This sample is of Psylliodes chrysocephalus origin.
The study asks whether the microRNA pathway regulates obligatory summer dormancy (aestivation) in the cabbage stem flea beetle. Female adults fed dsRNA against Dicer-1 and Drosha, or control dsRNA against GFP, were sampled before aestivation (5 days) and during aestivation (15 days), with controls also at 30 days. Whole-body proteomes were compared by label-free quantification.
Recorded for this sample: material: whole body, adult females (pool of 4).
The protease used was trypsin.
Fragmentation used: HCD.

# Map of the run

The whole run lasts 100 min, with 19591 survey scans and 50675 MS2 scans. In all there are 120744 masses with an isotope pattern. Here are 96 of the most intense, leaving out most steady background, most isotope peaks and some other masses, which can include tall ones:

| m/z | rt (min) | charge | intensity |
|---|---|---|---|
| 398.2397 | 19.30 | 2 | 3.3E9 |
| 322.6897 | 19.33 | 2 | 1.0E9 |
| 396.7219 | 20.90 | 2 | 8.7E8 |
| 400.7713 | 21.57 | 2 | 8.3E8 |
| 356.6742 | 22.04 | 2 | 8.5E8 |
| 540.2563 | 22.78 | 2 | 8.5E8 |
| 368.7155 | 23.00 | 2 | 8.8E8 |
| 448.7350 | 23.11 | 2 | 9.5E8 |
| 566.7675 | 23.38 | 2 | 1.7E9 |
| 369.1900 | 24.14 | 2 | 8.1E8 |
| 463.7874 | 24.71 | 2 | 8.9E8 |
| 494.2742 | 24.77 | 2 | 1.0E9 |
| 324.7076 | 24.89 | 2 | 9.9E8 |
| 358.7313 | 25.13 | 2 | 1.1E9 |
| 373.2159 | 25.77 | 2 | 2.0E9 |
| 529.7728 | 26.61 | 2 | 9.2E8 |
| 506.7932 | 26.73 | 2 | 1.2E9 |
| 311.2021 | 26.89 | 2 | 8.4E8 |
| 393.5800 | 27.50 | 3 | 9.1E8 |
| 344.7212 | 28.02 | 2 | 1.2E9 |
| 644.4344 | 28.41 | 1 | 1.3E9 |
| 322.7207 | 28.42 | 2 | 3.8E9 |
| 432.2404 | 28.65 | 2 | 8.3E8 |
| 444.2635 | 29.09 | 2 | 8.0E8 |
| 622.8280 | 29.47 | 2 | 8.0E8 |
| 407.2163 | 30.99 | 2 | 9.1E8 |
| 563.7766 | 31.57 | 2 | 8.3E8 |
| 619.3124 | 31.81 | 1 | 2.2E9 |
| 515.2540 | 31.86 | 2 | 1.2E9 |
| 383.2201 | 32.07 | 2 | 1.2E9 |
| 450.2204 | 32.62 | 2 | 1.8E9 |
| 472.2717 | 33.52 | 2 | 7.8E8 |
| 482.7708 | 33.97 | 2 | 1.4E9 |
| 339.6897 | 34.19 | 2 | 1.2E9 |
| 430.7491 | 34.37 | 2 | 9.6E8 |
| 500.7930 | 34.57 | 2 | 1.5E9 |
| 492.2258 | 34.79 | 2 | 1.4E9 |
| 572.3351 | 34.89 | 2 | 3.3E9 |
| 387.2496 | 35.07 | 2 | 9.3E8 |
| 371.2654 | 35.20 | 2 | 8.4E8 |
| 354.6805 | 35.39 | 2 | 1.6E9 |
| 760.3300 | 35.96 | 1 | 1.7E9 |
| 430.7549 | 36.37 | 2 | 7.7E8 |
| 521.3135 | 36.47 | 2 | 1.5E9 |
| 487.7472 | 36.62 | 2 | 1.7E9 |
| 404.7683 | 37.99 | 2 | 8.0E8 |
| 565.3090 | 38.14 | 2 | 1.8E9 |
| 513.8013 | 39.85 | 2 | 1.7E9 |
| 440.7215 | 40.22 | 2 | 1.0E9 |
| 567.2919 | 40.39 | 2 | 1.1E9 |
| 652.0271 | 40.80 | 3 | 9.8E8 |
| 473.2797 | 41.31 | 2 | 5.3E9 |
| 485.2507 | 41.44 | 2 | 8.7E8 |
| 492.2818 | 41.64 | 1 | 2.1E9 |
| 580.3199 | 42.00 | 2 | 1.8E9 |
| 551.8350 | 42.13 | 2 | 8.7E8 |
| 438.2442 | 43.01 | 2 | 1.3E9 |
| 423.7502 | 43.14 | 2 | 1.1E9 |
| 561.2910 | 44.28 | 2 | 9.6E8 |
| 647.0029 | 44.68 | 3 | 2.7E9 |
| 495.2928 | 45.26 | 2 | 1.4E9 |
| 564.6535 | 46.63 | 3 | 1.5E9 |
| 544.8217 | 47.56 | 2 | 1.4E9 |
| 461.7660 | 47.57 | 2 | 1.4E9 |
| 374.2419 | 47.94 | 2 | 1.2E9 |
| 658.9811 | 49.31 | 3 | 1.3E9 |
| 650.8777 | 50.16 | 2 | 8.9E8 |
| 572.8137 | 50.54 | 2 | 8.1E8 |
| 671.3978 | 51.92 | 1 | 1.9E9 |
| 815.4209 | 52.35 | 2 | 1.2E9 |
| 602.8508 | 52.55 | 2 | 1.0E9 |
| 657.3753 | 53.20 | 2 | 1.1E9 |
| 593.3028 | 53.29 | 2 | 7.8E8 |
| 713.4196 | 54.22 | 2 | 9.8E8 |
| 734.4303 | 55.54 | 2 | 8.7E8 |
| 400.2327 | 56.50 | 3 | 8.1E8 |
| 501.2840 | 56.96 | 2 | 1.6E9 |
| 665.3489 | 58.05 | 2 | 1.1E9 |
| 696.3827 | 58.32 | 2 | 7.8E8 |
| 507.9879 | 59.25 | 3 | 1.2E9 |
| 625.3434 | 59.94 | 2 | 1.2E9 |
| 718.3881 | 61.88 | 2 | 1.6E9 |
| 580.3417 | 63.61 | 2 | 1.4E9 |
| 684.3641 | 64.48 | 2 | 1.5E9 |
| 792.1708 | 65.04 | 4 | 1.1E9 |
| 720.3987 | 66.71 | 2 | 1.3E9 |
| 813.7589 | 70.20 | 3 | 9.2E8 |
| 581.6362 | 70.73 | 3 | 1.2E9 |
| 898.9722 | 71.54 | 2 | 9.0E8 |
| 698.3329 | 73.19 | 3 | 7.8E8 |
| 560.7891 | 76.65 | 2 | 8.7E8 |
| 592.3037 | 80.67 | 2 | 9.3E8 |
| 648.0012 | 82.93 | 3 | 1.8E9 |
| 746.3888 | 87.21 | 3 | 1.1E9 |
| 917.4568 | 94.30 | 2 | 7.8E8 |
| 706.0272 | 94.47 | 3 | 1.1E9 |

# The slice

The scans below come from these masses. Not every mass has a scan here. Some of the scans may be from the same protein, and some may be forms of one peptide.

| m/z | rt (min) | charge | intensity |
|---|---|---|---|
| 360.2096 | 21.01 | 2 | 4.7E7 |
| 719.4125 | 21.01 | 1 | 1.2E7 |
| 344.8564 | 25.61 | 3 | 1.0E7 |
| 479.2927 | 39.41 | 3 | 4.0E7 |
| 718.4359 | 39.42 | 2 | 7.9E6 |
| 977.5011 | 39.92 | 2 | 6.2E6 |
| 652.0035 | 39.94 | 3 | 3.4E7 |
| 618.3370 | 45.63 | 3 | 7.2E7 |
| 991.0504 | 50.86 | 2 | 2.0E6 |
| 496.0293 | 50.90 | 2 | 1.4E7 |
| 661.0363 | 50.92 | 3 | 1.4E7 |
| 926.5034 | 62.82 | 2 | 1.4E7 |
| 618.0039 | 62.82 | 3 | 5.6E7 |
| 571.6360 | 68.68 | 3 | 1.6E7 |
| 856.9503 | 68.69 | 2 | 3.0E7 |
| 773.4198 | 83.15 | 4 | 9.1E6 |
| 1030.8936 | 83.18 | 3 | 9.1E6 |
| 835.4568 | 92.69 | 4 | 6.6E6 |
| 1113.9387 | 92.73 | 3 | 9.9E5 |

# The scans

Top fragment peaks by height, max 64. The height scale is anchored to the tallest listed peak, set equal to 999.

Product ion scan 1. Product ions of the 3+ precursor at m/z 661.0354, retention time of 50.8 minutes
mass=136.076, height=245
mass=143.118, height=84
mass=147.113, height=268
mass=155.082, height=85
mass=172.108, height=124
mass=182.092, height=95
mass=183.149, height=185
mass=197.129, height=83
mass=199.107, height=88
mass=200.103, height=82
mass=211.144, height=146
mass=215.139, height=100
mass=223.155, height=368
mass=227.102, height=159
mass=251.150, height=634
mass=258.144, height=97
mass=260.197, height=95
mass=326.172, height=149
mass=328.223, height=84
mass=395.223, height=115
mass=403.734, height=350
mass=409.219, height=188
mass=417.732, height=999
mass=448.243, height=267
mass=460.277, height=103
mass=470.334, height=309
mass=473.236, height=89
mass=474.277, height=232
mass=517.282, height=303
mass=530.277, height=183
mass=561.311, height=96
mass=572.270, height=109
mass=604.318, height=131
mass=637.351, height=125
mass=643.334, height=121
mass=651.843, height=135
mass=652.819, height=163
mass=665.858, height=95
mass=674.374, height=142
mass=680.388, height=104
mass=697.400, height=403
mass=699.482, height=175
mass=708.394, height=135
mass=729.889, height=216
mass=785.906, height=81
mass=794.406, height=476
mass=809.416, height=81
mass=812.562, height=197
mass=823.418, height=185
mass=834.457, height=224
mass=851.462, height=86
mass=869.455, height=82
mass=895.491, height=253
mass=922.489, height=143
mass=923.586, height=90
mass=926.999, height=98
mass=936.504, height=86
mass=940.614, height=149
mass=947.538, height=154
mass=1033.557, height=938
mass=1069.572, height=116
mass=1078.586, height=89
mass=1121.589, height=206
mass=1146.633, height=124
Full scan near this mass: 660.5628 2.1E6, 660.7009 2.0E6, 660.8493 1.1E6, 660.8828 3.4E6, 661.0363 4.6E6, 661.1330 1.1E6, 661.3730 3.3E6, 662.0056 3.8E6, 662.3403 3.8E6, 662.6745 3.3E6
Identified fragments:
* 147.113 = y1
* 258.144 = y2-H2O
* 326.172 = int PLD
* 409.219 = b7-NH3(2+)
* 417.732 = b7(2+)
* 448.243 = y4
* 474.277 = b8(2+)
* 517.282 = y9(2+)
* 697.400 = b6
* 708.394 = y6
* 823.418 = y7
* 834.457 = b7
* 936.504 = y8
* 947.538 = b8
* 1033.557 = y9
* 1146.633 = y10
First choice: KNNVQIHLPLDFITAEK as its M+1 isotope - 99%
From: Phosphoglycerate kinase (PSYICH_LOCUS11783, A0A9P0D9P9)

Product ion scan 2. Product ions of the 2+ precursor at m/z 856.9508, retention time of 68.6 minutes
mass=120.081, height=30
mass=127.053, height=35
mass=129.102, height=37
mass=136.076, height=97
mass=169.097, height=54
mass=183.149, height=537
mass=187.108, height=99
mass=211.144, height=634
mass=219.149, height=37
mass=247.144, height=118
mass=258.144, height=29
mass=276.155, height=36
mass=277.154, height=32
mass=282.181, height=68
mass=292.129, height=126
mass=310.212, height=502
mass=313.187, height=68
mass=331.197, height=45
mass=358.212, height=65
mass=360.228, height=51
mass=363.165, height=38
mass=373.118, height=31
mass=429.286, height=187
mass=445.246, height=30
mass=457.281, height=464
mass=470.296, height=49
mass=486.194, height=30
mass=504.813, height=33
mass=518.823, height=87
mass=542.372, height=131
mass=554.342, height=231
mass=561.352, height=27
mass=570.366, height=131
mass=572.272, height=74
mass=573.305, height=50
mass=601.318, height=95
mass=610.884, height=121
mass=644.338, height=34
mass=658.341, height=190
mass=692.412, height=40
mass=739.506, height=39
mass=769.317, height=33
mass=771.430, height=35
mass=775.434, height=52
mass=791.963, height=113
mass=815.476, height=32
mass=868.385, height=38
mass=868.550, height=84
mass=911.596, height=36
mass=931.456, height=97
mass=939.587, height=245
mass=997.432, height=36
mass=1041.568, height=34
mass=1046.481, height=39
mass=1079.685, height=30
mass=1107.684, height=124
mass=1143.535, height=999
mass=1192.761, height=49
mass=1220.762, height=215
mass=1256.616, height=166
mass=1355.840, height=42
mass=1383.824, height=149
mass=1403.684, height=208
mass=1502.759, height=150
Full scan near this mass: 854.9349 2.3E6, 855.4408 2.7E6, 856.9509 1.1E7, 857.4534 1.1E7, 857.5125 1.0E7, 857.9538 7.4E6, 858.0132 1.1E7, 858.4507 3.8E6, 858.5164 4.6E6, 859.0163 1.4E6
Identified fragments:
* 120.081 = F immonium
* 129.102 = y1-H2O
* 183.149 = a2
* 211.144 = b2
* 219.149 = int VF-CO
* 247.144 = int VF
* 258.144 = y2-H2O
* 276.155 = y2
* 310.212 = b3
* 358.212 = int FLP
* 360.228 = int IVF
* 373.118 = int PDC[Carbamidomethyl]
* 429.286 = a4
* 457.281 = b4
* 542.372 = a5
* 570.366 = b5
* 572.272 = y10(2+)
* 601.318 = y5
* 658.341 = y6
* 771.430 = y7
* 931.456 = y8
* 1046.481 = y9
* 1143.535 = y10
* 1256.616 = y11
* 1403.684 = y12
* 1502.759 = y13
First choice: PIVFLPDC[Carbamidomethyl]IGPEVEK - 99%
From: Phosphoglycerate kinase (PSYICH_LOCUS11783, A0A9P0D9P9)

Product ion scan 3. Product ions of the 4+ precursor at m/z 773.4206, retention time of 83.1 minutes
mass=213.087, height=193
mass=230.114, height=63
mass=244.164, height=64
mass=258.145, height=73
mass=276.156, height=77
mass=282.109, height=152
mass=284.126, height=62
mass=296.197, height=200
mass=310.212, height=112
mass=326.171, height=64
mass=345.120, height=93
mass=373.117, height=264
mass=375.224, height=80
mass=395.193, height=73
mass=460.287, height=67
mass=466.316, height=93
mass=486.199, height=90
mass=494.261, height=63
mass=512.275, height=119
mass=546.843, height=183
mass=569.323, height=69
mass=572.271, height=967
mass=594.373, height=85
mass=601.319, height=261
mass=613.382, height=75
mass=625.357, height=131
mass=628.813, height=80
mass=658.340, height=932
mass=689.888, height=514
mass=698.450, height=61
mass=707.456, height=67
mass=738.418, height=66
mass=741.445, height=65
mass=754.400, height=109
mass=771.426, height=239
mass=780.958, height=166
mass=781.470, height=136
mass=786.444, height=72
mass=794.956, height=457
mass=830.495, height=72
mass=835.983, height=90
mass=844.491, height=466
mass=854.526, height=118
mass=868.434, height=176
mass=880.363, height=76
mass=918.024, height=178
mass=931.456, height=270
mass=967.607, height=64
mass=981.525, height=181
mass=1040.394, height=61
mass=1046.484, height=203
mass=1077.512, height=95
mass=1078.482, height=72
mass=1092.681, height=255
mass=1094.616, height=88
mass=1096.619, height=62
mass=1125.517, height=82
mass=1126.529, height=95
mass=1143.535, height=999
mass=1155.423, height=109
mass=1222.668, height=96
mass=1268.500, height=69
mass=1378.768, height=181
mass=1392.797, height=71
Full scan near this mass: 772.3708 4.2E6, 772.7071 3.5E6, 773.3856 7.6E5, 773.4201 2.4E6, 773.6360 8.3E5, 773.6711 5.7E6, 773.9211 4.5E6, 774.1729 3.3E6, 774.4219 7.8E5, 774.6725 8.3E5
Compared with scan 2, this peptide measures about 1377.77 Da heavier. Recurring here: that scan's y2, y5, y6, y7, y8, y9, y10 and y10(2+).
Identified fragments:
* 213.087 = int PD
* 258.145 = y2-H2O
* 276.156 = y2
* 284.126 = int GPE
* 296.197 = b3
* 310.212 = int PIV
* 326.171 = int LPD
* 373.117 = int PDC[Carbamidomethyl]
* 375.224 = y3
* 466.316 = int RPIV
* 486.199 = int LPDC[Carbamidomethyl]
* 494.261 = b5-H2O
* 512.275 = b5
* 572.271 = y10(2+)
* 601.319 = y5
* 625.357 = b6
* 628.813 = y11(2+)
* 658.340 = y6
* 689.888 = b12(2+)
* 738.418 = b13(2+)
* 754.400 = b7
* 771.426 = y7
* 786.444 = b14-NH3(2+)
* 794.956 = b14(2+)
* 835.983 = b15-NH3(2+)
* 844.491 = b15(2+)
* 868.434 = b8
* 918.024 = b16(2+)
* 931.456 = y8
* 981.525 = b9
* 1046.484 = y9
* 1094.616 = b10
* 1125.517 = y10-H2O
* 1126.529 = y10-H2O isotope
* 1143.535 = y10
* 1222.668 = b11
* 1378.768 = b12
First choice: PVVSELENLLQRPIVFLPDC[Carbamidomethyl]IGPEVEK - 99%
From: Phosphoglycerate kinase (PSYICH_LOCUS11783, A0A9P0D9P9)

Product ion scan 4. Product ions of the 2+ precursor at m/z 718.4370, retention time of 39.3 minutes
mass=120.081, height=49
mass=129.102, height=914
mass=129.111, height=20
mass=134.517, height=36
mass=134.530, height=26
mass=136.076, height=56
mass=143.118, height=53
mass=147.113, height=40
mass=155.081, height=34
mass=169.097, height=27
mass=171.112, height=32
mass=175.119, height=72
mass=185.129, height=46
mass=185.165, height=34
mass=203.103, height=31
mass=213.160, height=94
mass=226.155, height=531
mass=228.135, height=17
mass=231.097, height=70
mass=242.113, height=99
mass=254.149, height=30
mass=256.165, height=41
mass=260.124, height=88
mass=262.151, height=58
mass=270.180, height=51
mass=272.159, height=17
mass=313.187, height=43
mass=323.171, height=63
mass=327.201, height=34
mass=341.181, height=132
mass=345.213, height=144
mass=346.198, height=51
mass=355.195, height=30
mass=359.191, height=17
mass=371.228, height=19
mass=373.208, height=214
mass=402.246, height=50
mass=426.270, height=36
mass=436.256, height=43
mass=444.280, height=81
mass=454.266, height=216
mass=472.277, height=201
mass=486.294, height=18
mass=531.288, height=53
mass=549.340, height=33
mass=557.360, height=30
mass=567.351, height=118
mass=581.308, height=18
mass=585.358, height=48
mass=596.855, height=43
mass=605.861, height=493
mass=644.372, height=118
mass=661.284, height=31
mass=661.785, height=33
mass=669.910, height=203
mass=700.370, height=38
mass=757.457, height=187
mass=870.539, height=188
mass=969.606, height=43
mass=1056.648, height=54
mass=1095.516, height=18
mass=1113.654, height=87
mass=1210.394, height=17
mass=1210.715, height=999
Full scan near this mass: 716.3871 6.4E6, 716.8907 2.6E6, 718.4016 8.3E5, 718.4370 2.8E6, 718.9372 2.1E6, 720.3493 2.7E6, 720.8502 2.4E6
Identified fragments:
* 155.081 = int PG
* 175.119 = y1
* 185.165 = int VI-CO
* 213.160 = int VI
* 226.155 = b2
* 228.135 = int NL
* 242.113 = int PGS
* 341.181 = int PGSV
* 402.246 = y3
* 454.266 = int PGSVI
* 531.288 = y4
* 567.351 = int PGSVIL
* 596.855 = y11-H2O(2+)
* 605.861 = y11(2+)
* 644.372 = y5
* 669.910 = y12(2+)
* 757.457 = y6
* 870.539 = y7
* 969.606 = y8
* 1056.648 = y9
* 1113.654 = y10
* 1210.715 = y11
First choice: PKPGSVILLENLR - 99%
From: Phosphoglycerate kinase (PSYICH_LOCUS11783, A0A9P0D9P9)

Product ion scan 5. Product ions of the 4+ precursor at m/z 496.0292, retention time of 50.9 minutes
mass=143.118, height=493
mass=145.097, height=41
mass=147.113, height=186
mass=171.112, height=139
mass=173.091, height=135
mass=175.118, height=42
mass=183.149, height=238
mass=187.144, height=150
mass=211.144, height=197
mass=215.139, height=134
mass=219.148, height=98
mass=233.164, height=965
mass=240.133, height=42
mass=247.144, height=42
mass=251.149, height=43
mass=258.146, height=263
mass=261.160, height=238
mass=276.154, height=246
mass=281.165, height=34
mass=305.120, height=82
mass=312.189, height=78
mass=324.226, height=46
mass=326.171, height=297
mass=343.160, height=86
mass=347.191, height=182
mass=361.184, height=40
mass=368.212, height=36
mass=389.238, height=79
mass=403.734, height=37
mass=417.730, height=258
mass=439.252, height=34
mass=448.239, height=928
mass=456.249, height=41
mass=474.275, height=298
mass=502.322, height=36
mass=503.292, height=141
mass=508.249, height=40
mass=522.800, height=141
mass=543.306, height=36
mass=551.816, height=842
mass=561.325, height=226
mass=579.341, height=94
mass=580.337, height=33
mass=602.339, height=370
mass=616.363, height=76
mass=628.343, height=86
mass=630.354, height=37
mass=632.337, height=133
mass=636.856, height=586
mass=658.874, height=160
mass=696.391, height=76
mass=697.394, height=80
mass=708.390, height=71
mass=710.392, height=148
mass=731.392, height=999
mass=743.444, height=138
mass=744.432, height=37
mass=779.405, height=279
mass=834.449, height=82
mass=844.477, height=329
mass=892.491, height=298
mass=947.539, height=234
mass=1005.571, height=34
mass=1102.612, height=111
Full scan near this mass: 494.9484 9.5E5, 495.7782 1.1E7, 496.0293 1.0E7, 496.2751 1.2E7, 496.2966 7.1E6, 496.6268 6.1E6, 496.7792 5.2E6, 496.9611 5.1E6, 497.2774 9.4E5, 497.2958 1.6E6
Identified fragments:
* 147.113 = y1
* 258.146 = y2-H2O
* 276.154 = y2
* 281.165 = y5(2+)
* 324.226 = int LPL
* 326.171 = int PLD
* 347.191 = y3
* 417.730 = b7(2+)
* 439.252 = int LPLD
* 448.239 = y4
* 456.249 = b4
* 474.275 = b8(2+)
* 522.800 = b9(2+)
* 543.306 = y5-H2O
* 561.325 = y5
* 579.341 = b10(2+)
* 628.343 = b11-NH3(2+)
* 636.856 = b11(2+)
* 697.394 = b6
* 708.390 = y6
* 710.392 = b12(2+)
* 834.449 = b7
* 947.539 = b8
First choice: KNNVQIHLPLDFITAEK as its M+1 isotope - 99%
From: Phosphoglycerate kinase (PSYICH_LOCUS11783, A0A9P0D9P9)

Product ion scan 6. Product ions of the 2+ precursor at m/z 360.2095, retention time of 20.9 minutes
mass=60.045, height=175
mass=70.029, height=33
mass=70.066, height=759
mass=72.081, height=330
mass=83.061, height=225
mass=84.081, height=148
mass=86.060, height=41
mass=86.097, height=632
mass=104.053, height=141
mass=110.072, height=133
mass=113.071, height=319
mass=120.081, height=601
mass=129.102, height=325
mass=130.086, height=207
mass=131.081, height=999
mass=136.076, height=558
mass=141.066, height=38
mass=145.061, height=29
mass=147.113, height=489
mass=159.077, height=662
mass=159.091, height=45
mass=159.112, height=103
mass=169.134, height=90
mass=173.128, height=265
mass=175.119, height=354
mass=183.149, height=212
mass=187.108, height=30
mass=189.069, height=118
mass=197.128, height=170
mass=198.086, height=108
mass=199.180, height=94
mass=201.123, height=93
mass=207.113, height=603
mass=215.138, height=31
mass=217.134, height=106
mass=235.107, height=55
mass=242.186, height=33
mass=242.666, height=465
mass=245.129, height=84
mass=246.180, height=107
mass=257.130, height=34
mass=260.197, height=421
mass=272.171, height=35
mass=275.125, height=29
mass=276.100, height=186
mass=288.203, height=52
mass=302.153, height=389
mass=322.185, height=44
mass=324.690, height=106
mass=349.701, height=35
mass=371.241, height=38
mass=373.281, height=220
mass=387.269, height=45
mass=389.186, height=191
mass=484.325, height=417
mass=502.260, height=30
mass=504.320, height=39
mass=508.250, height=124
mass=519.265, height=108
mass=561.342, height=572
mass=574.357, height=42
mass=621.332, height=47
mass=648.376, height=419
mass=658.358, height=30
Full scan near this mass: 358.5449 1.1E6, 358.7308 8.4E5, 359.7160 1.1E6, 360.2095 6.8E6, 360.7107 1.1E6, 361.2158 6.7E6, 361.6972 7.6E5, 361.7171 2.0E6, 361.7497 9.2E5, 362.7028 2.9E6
Identified fragments:
* 60.045 = S immonium
* 84.081 = K-NH3 immonium
* 86.097 = L/I immonium
* 104.053 = M immonium
* 129.102 = y1-H2O
* 130.086 = y1-NH3
* 131.081 = a2
* 141.066 = b2-H2O
* 147.113 = y1
* 159.077 = b2
* 198.086 = b3-H2O
* 242.186 = y2-H2O
* 260.197 = y2
* 276.100 = int SGM
* 302.153 = int GML
* 324.690 = y6(2+)
* 373.281 = y3
* 389.186 = int SGML
* 504.320 = y4
* 561.342 = y5
* 648.376 = y6
First choice: ASGMLLK - 99%
From: Phosphoglycerate kinase (PSYICH_LOCUS11783, A0A9P0D9P9)

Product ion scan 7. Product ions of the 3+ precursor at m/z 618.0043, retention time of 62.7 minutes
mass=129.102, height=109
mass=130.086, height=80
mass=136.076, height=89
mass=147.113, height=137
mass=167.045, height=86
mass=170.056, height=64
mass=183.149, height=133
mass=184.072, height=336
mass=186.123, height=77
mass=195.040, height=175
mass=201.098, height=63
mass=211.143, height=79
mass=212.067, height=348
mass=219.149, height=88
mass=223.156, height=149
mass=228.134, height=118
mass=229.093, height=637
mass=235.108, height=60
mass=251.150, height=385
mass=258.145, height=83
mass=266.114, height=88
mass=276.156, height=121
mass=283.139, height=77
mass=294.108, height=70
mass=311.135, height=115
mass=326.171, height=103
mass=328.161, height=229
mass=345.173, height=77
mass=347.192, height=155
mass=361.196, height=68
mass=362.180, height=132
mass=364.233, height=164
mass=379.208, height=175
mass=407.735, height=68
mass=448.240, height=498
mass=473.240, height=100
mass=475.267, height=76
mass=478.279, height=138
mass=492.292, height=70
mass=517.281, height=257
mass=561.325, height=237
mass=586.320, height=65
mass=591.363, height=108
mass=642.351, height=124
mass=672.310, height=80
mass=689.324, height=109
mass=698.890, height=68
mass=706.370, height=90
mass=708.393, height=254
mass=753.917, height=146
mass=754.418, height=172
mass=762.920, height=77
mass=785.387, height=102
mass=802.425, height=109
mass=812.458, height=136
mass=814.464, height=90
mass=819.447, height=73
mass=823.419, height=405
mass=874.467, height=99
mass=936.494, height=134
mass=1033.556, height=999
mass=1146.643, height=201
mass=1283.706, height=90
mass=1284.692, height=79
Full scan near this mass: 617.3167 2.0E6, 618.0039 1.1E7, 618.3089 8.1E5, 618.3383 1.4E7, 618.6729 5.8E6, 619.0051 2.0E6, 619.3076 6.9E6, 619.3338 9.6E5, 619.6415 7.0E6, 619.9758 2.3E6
Identified fragments:
* 129.102 = y1-H2O
* 130.086 = y1-NH3
* 147.113 = y1
* 183.149 = int LP-CO
* 201.098 = a2
* 211.143 = int LP
* 212.067 = b2-NH3
* 223.156 = int IH-CO
* 228.134 = int VQ
* 229.093 = b2
* 251.150 = int IH
* 258.145 = y2-H2O
* 276.156 = y2
* 311.135 = b3-NH3
* 326.171 = int PLD
* 328.161 = b3
* 345.173 = b6-NH3(2+)
* 347.192 = y3
* 364.233 = int IHL
* 379.208 = int QIH
* 448.240 = y4
* 473.240 = int PLDF
* 478.279 = int VQIH
* 492.292 = int QIHL
* 517.281 = y9(2+)
* 561.325 = y5
* 586.320 = int PLDFI
* 642.351 = y11(2+)
* 698.890 = y12(2+)
* 706.370 = b6
* 708.393 = y6
* 753.917 = y13-H2O(2+)
* 754.418 = y13-NH3(2+)
* 762.920 = y13(2+)
* 802.425 = b7-NH3
* 812.458 = y14(2+)
* 819.447 = b7
* 823.419 = y7
* 936.494 = y8
* 1033.556 = y9
* 1146.643 = y10
* 1283.706 = y11
First choice: NNVQIHLPLDFITAEK - 99%
From: Phosphoglycerate kinase (PSYICH_LOCUS11783, A0A9P0D9P9)

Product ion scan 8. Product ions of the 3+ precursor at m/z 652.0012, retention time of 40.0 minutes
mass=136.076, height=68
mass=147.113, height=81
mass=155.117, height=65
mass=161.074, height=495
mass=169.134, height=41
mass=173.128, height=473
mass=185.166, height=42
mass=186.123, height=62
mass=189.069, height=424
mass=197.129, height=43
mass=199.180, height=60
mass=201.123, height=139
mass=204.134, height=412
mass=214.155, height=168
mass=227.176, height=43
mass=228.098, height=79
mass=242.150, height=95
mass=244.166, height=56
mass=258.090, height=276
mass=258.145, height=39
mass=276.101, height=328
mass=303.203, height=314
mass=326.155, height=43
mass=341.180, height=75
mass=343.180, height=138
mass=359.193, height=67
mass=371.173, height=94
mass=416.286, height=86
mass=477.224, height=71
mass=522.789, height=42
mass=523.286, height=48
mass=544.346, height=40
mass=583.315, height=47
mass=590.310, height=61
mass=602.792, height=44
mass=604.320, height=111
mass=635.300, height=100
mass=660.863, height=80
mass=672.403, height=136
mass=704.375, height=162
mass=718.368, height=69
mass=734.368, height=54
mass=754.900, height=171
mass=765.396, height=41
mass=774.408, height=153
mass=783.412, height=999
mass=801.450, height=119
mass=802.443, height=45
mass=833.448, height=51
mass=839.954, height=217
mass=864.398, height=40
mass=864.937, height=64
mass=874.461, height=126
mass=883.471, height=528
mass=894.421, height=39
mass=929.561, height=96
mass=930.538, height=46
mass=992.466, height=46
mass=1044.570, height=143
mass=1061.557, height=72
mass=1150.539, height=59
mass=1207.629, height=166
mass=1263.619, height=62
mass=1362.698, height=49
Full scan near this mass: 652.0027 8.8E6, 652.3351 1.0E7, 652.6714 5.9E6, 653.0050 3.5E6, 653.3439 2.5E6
Identified fragments:
* 136.076 = Y immonium
* 147.113 = y1
* 161.074 = a2
* 173.128 = int SI-CO
* 186.123 = y2-H2O
* 189.069 = b2
* 201.123 = int SI
* 204.134 = y2
* 214.155 = int QI-CO
* 242.150 = int QI
* 258.090 = b3-H2O
* 258.145 = int KE
* 276.101 = b3
* 303.203 = y3
* 359.193 = int SIGT
* 371.173 = b4-H2O
* 416.286 = y4
* 522.789 = y10(2+)
* 523.286 = y10(2+) isotope
* 544.346 = y5
* 604.320 = y11(2+)
* 660.863 = y12(2+)
* 672.403 = y7
* 704.375 = y13(2+)
* 754.900 = y14(2+)
* 774.408 = y15-H2O(2+)
* 783.412 = y15(2+)
* 801.450 = y8
* 839.954 = y16(2+)
* 874.461 = y17-H2O(2+)
* 883.471 = y17(2+)
* 1044.570 = y10
* 1207.629 = y11
First choice: GMSIGTSLYDKEGAQIVGK - 99%
From: Phosphoglycerate kinase (PSYICH_LOCUS11783, A0A9P0D9P9)

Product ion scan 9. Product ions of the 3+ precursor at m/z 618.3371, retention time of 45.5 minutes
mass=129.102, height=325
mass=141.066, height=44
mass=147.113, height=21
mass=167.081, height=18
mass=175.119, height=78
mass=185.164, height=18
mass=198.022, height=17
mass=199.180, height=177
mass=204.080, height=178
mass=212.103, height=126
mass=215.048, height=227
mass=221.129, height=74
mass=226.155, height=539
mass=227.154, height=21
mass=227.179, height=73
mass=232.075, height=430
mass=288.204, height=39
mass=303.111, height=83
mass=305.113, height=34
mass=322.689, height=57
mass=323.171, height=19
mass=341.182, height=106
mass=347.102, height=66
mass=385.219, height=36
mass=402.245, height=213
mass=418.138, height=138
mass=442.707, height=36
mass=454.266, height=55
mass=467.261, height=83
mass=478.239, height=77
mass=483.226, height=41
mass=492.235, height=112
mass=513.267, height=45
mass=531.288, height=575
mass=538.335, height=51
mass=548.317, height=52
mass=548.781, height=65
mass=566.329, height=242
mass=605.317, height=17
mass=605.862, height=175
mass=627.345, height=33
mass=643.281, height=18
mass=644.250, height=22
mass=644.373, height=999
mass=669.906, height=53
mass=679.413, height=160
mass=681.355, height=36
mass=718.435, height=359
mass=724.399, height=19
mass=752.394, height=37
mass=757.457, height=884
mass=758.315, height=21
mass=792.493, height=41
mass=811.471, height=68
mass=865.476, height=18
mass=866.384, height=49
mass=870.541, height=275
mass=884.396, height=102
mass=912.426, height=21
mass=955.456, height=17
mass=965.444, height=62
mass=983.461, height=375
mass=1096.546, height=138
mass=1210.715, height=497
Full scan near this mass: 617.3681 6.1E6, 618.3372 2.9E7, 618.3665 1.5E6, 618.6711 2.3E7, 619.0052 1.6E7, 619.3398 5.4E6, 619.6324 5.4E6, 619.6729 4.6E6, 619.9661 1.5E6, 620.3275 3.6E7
Compared with scan 4, this peptide measures about 417.13 Da heavier. The peaks in common include that scan's y3, y4, y5, y6, y7, y11, y11(2+) and y12(2+). Shifted by that mass: that scan's b2 to 643.281 (b6 here).
Identified fragments:
* 175.119 = y1
* 204.080 = a2
* 226.155 = int PK
* 232.075 = b2
* 288.204 = y2
* 303.111 = b3
* 322.689 = y5(2+)
* 341.182 = int DPK
* 347.102 = int C[Carbamidomethyl]AD
* 385.219 = y3-NH3
* 402.245 = y3
* 418.138 = b4
* 454.266 = int PGSVI
* 467.261 = int PKPGS
* 483.226 = b10-H2O(2+)
* 492.235 = b10(2+)
* 531.288 = y4
* 548.781 = b11(2+)
* 566.329 = int PKPGSV
* 605.317 = b12(2+)
* 605.862 = y11(2+)
* 627.345 = y5-NH3
* 643.281 = b6
* 644.373 = y5
* 669.906 = y12(2+)
* 718.435 = y13(2+)
* 757.457 = y6
* 811.471 = y15(2+)
* 866.384 = b9-H2O
* 870.541 = y7
* 884.396 = b9
* 965.444 = b10-H2O
* 983.461 = b10
* 1096.546 = b11
* 1210.715 = y11
First choice: AC[Carbamidomethyl]ADPKPGSVILLENLR - 99%
From: Phosphoglycerate kinase (PSYICH_LOCUS11783, A0A9P0D9P9)

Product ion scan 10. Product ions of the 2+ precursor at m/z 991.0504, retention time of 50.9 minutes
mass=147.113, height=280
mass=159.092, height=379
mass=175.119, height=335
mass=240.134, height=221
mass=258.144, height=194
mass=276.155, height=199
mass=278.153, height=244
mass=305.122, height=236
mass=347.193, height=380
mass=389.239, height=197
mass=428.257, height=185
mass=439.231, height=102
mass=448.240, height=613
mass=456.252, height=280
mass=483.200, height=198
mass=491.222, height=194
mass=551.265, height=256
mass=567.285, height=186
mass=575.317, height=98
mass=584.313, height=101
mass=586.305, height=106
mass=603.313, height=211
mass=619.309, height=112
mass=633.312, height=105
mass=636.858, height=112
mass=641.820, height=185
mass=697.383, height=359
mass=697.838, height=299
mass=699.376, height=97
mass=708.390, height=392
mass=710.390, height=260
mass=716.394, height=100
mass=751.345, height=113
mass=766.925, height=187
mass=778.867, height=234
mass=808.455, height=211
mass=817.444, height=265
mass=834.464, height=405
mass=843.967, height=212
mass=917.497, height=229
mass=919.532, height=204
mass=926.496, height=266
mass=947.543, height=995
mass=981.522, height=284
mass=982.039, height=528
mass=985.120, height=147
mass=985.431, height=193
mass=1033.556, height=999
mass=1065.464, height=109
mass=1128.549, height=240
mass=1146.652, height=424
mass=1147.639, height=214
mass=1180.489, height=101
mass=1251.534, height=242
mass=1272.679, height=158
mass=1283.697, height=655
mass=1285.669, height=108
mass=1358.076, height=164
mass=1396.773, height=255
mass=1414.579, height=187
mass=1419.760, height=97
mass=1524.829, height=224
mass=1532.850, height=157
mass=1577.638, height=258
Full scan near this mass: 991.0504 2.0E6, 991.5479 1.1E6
Identified fragments:
* 147.113 = y1
* 258.144 = y2-H2O
* 276.155 = y2
* 347.193 = y3
* 439.231 = b4-NH3
* 448.240 = y4
* 456.252 = b4
* 567.285 = b5-NH3
* 584.313 = b5
* 636.858 = b11(2+)
* 708.390 = y6
* 710.390 = b12(2+)
* 766.925 = b13(2+)
* 808.455 = b14-H2O(2+)
* 817.444 = b14(2+)
* 834.464 = b7
* 843.967 = b15-H2O(2+)
* 917.497 = b16(2+)
* 926.496 = y16(2+)
* 947.543 = b8
* 982.039 = precursor-NH3(2+)
* 1033.556 = y9
* 1146.652 = y10
* 1283.697 = y11
* 1396.773 = y12
* 1419.760 = b12
* 1524.829 = y13
* 1532.850 = b13
First choice: KNNVQIHLPLDFITAEK as its M+1 isotope - 99%
From: Phosphoglycerate kinase (PSYICH_LOCUS11783, A0A9P0D9P9)

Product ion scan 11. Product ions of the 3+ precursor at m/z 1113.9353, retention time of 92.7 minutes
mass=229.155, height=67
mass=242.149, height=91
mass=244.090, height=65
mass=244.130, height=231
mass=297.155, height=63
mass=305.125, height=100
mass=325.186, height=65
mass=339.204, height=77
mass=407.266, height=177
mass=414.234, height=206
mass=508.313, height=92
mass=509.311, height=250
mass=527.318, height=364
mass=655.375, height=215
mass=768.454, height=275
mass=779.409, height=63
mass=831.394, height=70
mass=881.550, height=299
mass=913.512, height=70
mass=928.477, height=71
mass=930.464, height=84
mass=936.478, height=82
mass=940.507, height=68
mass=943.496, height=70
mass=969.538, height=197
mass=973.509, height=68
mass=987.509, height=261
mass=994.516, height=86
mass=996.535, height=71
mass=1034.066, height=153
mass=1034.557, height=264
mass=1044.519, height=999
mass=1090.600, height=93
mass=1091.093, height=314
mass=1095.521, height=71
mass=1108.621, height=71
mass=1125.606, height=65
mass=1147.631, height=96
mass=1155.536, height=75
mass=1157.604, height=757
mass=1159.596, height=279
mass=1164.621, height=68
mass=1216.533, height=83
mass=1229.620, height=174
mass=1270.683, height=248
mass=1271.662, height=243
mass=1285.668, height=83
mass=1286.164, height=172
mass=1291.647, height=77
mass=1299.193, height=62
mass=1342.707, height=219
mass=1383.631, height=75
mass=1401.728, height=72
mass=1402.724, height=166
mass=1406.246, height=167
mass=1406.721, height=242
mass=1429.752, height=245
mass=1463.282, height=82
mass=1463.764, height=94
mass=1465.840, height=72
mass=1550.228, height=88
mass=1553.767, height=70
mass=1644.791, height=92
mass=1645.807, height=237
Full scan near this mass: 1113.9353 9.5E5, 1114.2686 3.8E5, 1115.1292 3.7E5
Identified fragments:
* 242.149 = int IQ
* 244.090 = int NE
* 244.130 = int DK
* 407.266 = y3
* 414.234 = b4
* 508.313 = y4
* 509.311 = b5-H2O
* 527.318 = b5
* 655.375 = b6
* 768.454 = b7
* 881.550 = b8
* 930.464 = y8
* 936.478 = y17(2+)
* 987.509 = y9
* 1034.557 = b18(2+)
* 1044.519 = y10
* 1091.093 = b19(2+)
* 1125.606 = b10
* 1147.631 = b20(2+)
* 1157.604 = y11
* 1164.621 = y21(2+)
* 1270.683 = y12
* 1285.668 = y23(2+)
* 1286.164 = y23(2+) isotope
* 1401.728 = y13
* 1402.724 = y13 isotope
* 1406.246 = y25(2+)
* 1406.721 = b26-H2O(2+)
* 1644.791 = y15
* 1645.807 = y15 isotope
First choice: VADKIQLIEN[Deamidated]LLDKVNEMIIGGGMAYTFLK as its M+2 isotope - 60% or VADKIQLIENLLDKVN[Deamidated]EMIIGGGMAYTFLK as its M+2 isotope - 25%
From: Phosphoglycerate kinase (PSYICH_LOCUS11783, A0A9P0D9P9)

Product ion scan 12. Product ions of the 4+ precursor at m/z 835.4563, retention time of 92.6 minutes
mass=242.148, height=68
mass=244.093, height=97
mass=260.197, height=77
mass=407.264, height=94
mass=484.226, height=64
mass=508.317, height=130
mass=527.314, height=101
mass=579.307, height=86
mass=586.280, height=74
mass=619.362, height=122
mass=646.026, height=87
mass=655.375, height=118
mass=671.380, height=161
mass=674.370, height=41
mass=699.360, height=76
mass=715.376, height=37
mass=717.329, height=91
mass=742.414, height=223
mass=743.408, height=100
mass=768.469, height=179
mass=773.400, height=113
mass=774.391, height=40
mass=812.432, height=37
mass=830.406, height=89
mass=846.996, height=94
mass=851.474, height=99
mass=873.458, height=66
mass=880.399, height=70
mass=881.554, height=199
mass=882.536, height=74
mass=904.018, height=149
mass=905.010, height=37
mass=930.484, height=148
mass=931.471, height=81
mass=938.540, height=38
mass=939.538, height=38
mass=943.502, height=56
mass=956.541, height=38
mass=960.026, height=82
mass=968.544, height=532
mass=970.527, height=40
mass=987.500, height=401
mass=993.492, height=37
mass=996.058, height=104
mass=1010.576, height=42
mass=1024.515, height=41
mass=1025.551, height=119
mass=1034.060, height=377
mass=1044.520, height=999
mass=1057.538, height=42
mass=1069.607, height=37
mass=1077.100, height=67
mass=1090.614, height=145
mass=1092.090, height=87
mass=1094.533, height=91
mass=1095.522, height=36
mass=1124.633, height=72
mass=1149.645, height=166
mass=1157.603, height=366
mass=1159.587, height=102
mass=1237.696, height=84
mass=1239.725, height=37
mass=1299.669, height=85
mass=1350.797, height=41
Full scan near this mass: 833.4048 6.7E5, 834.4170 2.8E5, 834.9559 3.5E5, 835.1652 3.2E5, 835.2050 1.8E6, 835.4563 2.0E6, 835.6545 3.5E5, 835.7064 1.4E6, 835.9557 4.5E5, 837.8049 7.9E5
Identified fragments:
* 242.148 = int IQ
* 244.093 = int EN
* 260.197 = y2
* 407.264 = y3
* 508.317 = y4
* 527.314 = b5
* 579.307 = y11(2+)
* 619.362 = b11(2+)
* 646.026 = b17(3+)
* 655.375 = b6
* 671.380 = y5
* 742.414 = y6
* 768.469 = b7
* 846.996 = b15(2+)
* 873.458 = y7
* 881.554 = b8
* 904.018 = b16(2+)
* 930.484 = y8
* 960.026 = b17-NH3(2+)
* 968.544 = b17(2+)
* 987.500 = y9
* 1010.576 = b9
* 1025.551 = b18-NH3(2+)
* 1034.060 = b18(2+)
* 1044.520 = y10
* 1090.614 = b19(2+)
* 1124.633 = b10
* 1157.603 = y11
* 1237.696 = b11
* 1350.797 = b12
First choice: VADKIQLIENLLDKVNEMIIGGGMAYTFLK as its M+2 isotope - 99%
From: Phosphoglycerate kinase (PSYICH_LOCUS11783, A0A9P0D9P9)

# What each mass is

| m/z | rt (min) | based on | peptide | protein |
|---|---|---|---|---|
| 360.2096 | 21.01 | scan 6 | ASGMLLK | Phosphoglycerate kinase (A0A9P0D9P9) |
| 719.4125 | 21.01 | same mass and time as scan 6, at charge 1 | ASGMLLK | Phosphoglycerate kinase (A0A9P0D9P9) |
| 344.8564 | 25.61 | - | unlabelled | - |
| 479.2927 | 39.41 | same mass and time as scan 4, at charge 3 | PKPGSVILLENLR | Phosphoglycerate kinase (A0A9P0D9P9) |
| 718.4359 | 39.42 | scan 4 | PKPGSVILLENLR | Phosphoglycerate kinase (A0A9P0D9P9) |
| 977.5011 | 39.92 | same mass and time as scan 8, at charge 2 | GMSIGTSLYDKEGAQIVGK | Phosphoglycerate kinase (A0A9P0D9P9) |
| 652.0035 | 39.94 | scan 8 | GMSIGTSLYDKEGAQIVGK | Phosphoglycerate kinase (A0A9P0D9P9) |
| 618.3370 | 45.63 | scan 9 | AC[Carbamidomethyl]ADPKPGSVILLENLR | Phosphoglycerate kinase (A0A9P0D9P9) |
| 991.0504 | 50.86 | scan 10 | KNNVQIHLPLDFITAEK as its M+1 isotope | Phosphoglycerate kinase (A0A9P0D9P9) |
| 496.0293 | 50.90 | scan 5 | KNNVQIHLPLDFITAEK as its M+1 isotope | Phosphoglycerate kinase (A0A9P0D9P9) |
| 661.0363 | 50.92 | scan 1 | KNNVQIHLPLDFITAEK as its M+1 isotope | Phosphoglycerate kinase (A0A9P0D9P9) |
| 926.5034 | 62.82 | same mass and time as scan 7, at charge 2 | NNVQIHLPLDFITAEK | Phosphoglycerate kinase (A0A9P0D9P9) |
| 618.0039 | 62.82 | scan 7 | NNVQIHLPLDFITAEK | Phosphoglycerate kinase (A0A9P0D9P9) |
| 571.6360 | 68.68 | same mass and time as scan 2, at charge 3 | PIVFLPDC[Carbamidomethyl]IGPEVEK | Phosphoglycerate kinase (A0A9P0D9P9) |
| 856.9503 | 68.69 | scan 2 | PIVFLPDC[Carbamidomethyl]IGPEVEK | Phosphoglycerate kinase (A0A9P0D9P9) |
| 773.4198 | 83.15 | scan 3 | PVVSELENLLQRPIVFLPDC[Carbamidomethyl]IGPEVEK | Phosphoglycerate kinase (A0A9P0D9P9) |
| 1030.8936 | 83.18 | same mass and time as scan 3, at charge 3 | PVVSELENLLQRPIVFLPDC[Carbamidomethyl]IGPEVEK | Phosphoglycerate kinase (A0A9P0D9P9) |
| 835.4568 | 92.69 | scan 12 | VADKIQLIENLLDKVNEMIIGGGMAYTFLK as its M+2 isotope | Phosphoglycerate kinase (A0A9P0D9P9) |
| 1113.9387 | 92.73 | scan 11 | VADKIQLIEN[Deamidated]LLDKVNEMIIGGGMAYTFLK as its M+2 isotope (uncertain) | Phosphoglycerate kinase (A0A9P0D9P9) |

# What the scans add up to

- Scans 1, 2, 3, 4, 5, 6, 7, 8, 9, 10, 11 and 12: 9 peptides of Phosphoglycerate kinase (PSYICH_LOCUS11783, A0A9P0D9P9). These scans cover residues 107-150, 212-218, 244-273, 277-295 and 302-318 of its 444 residues.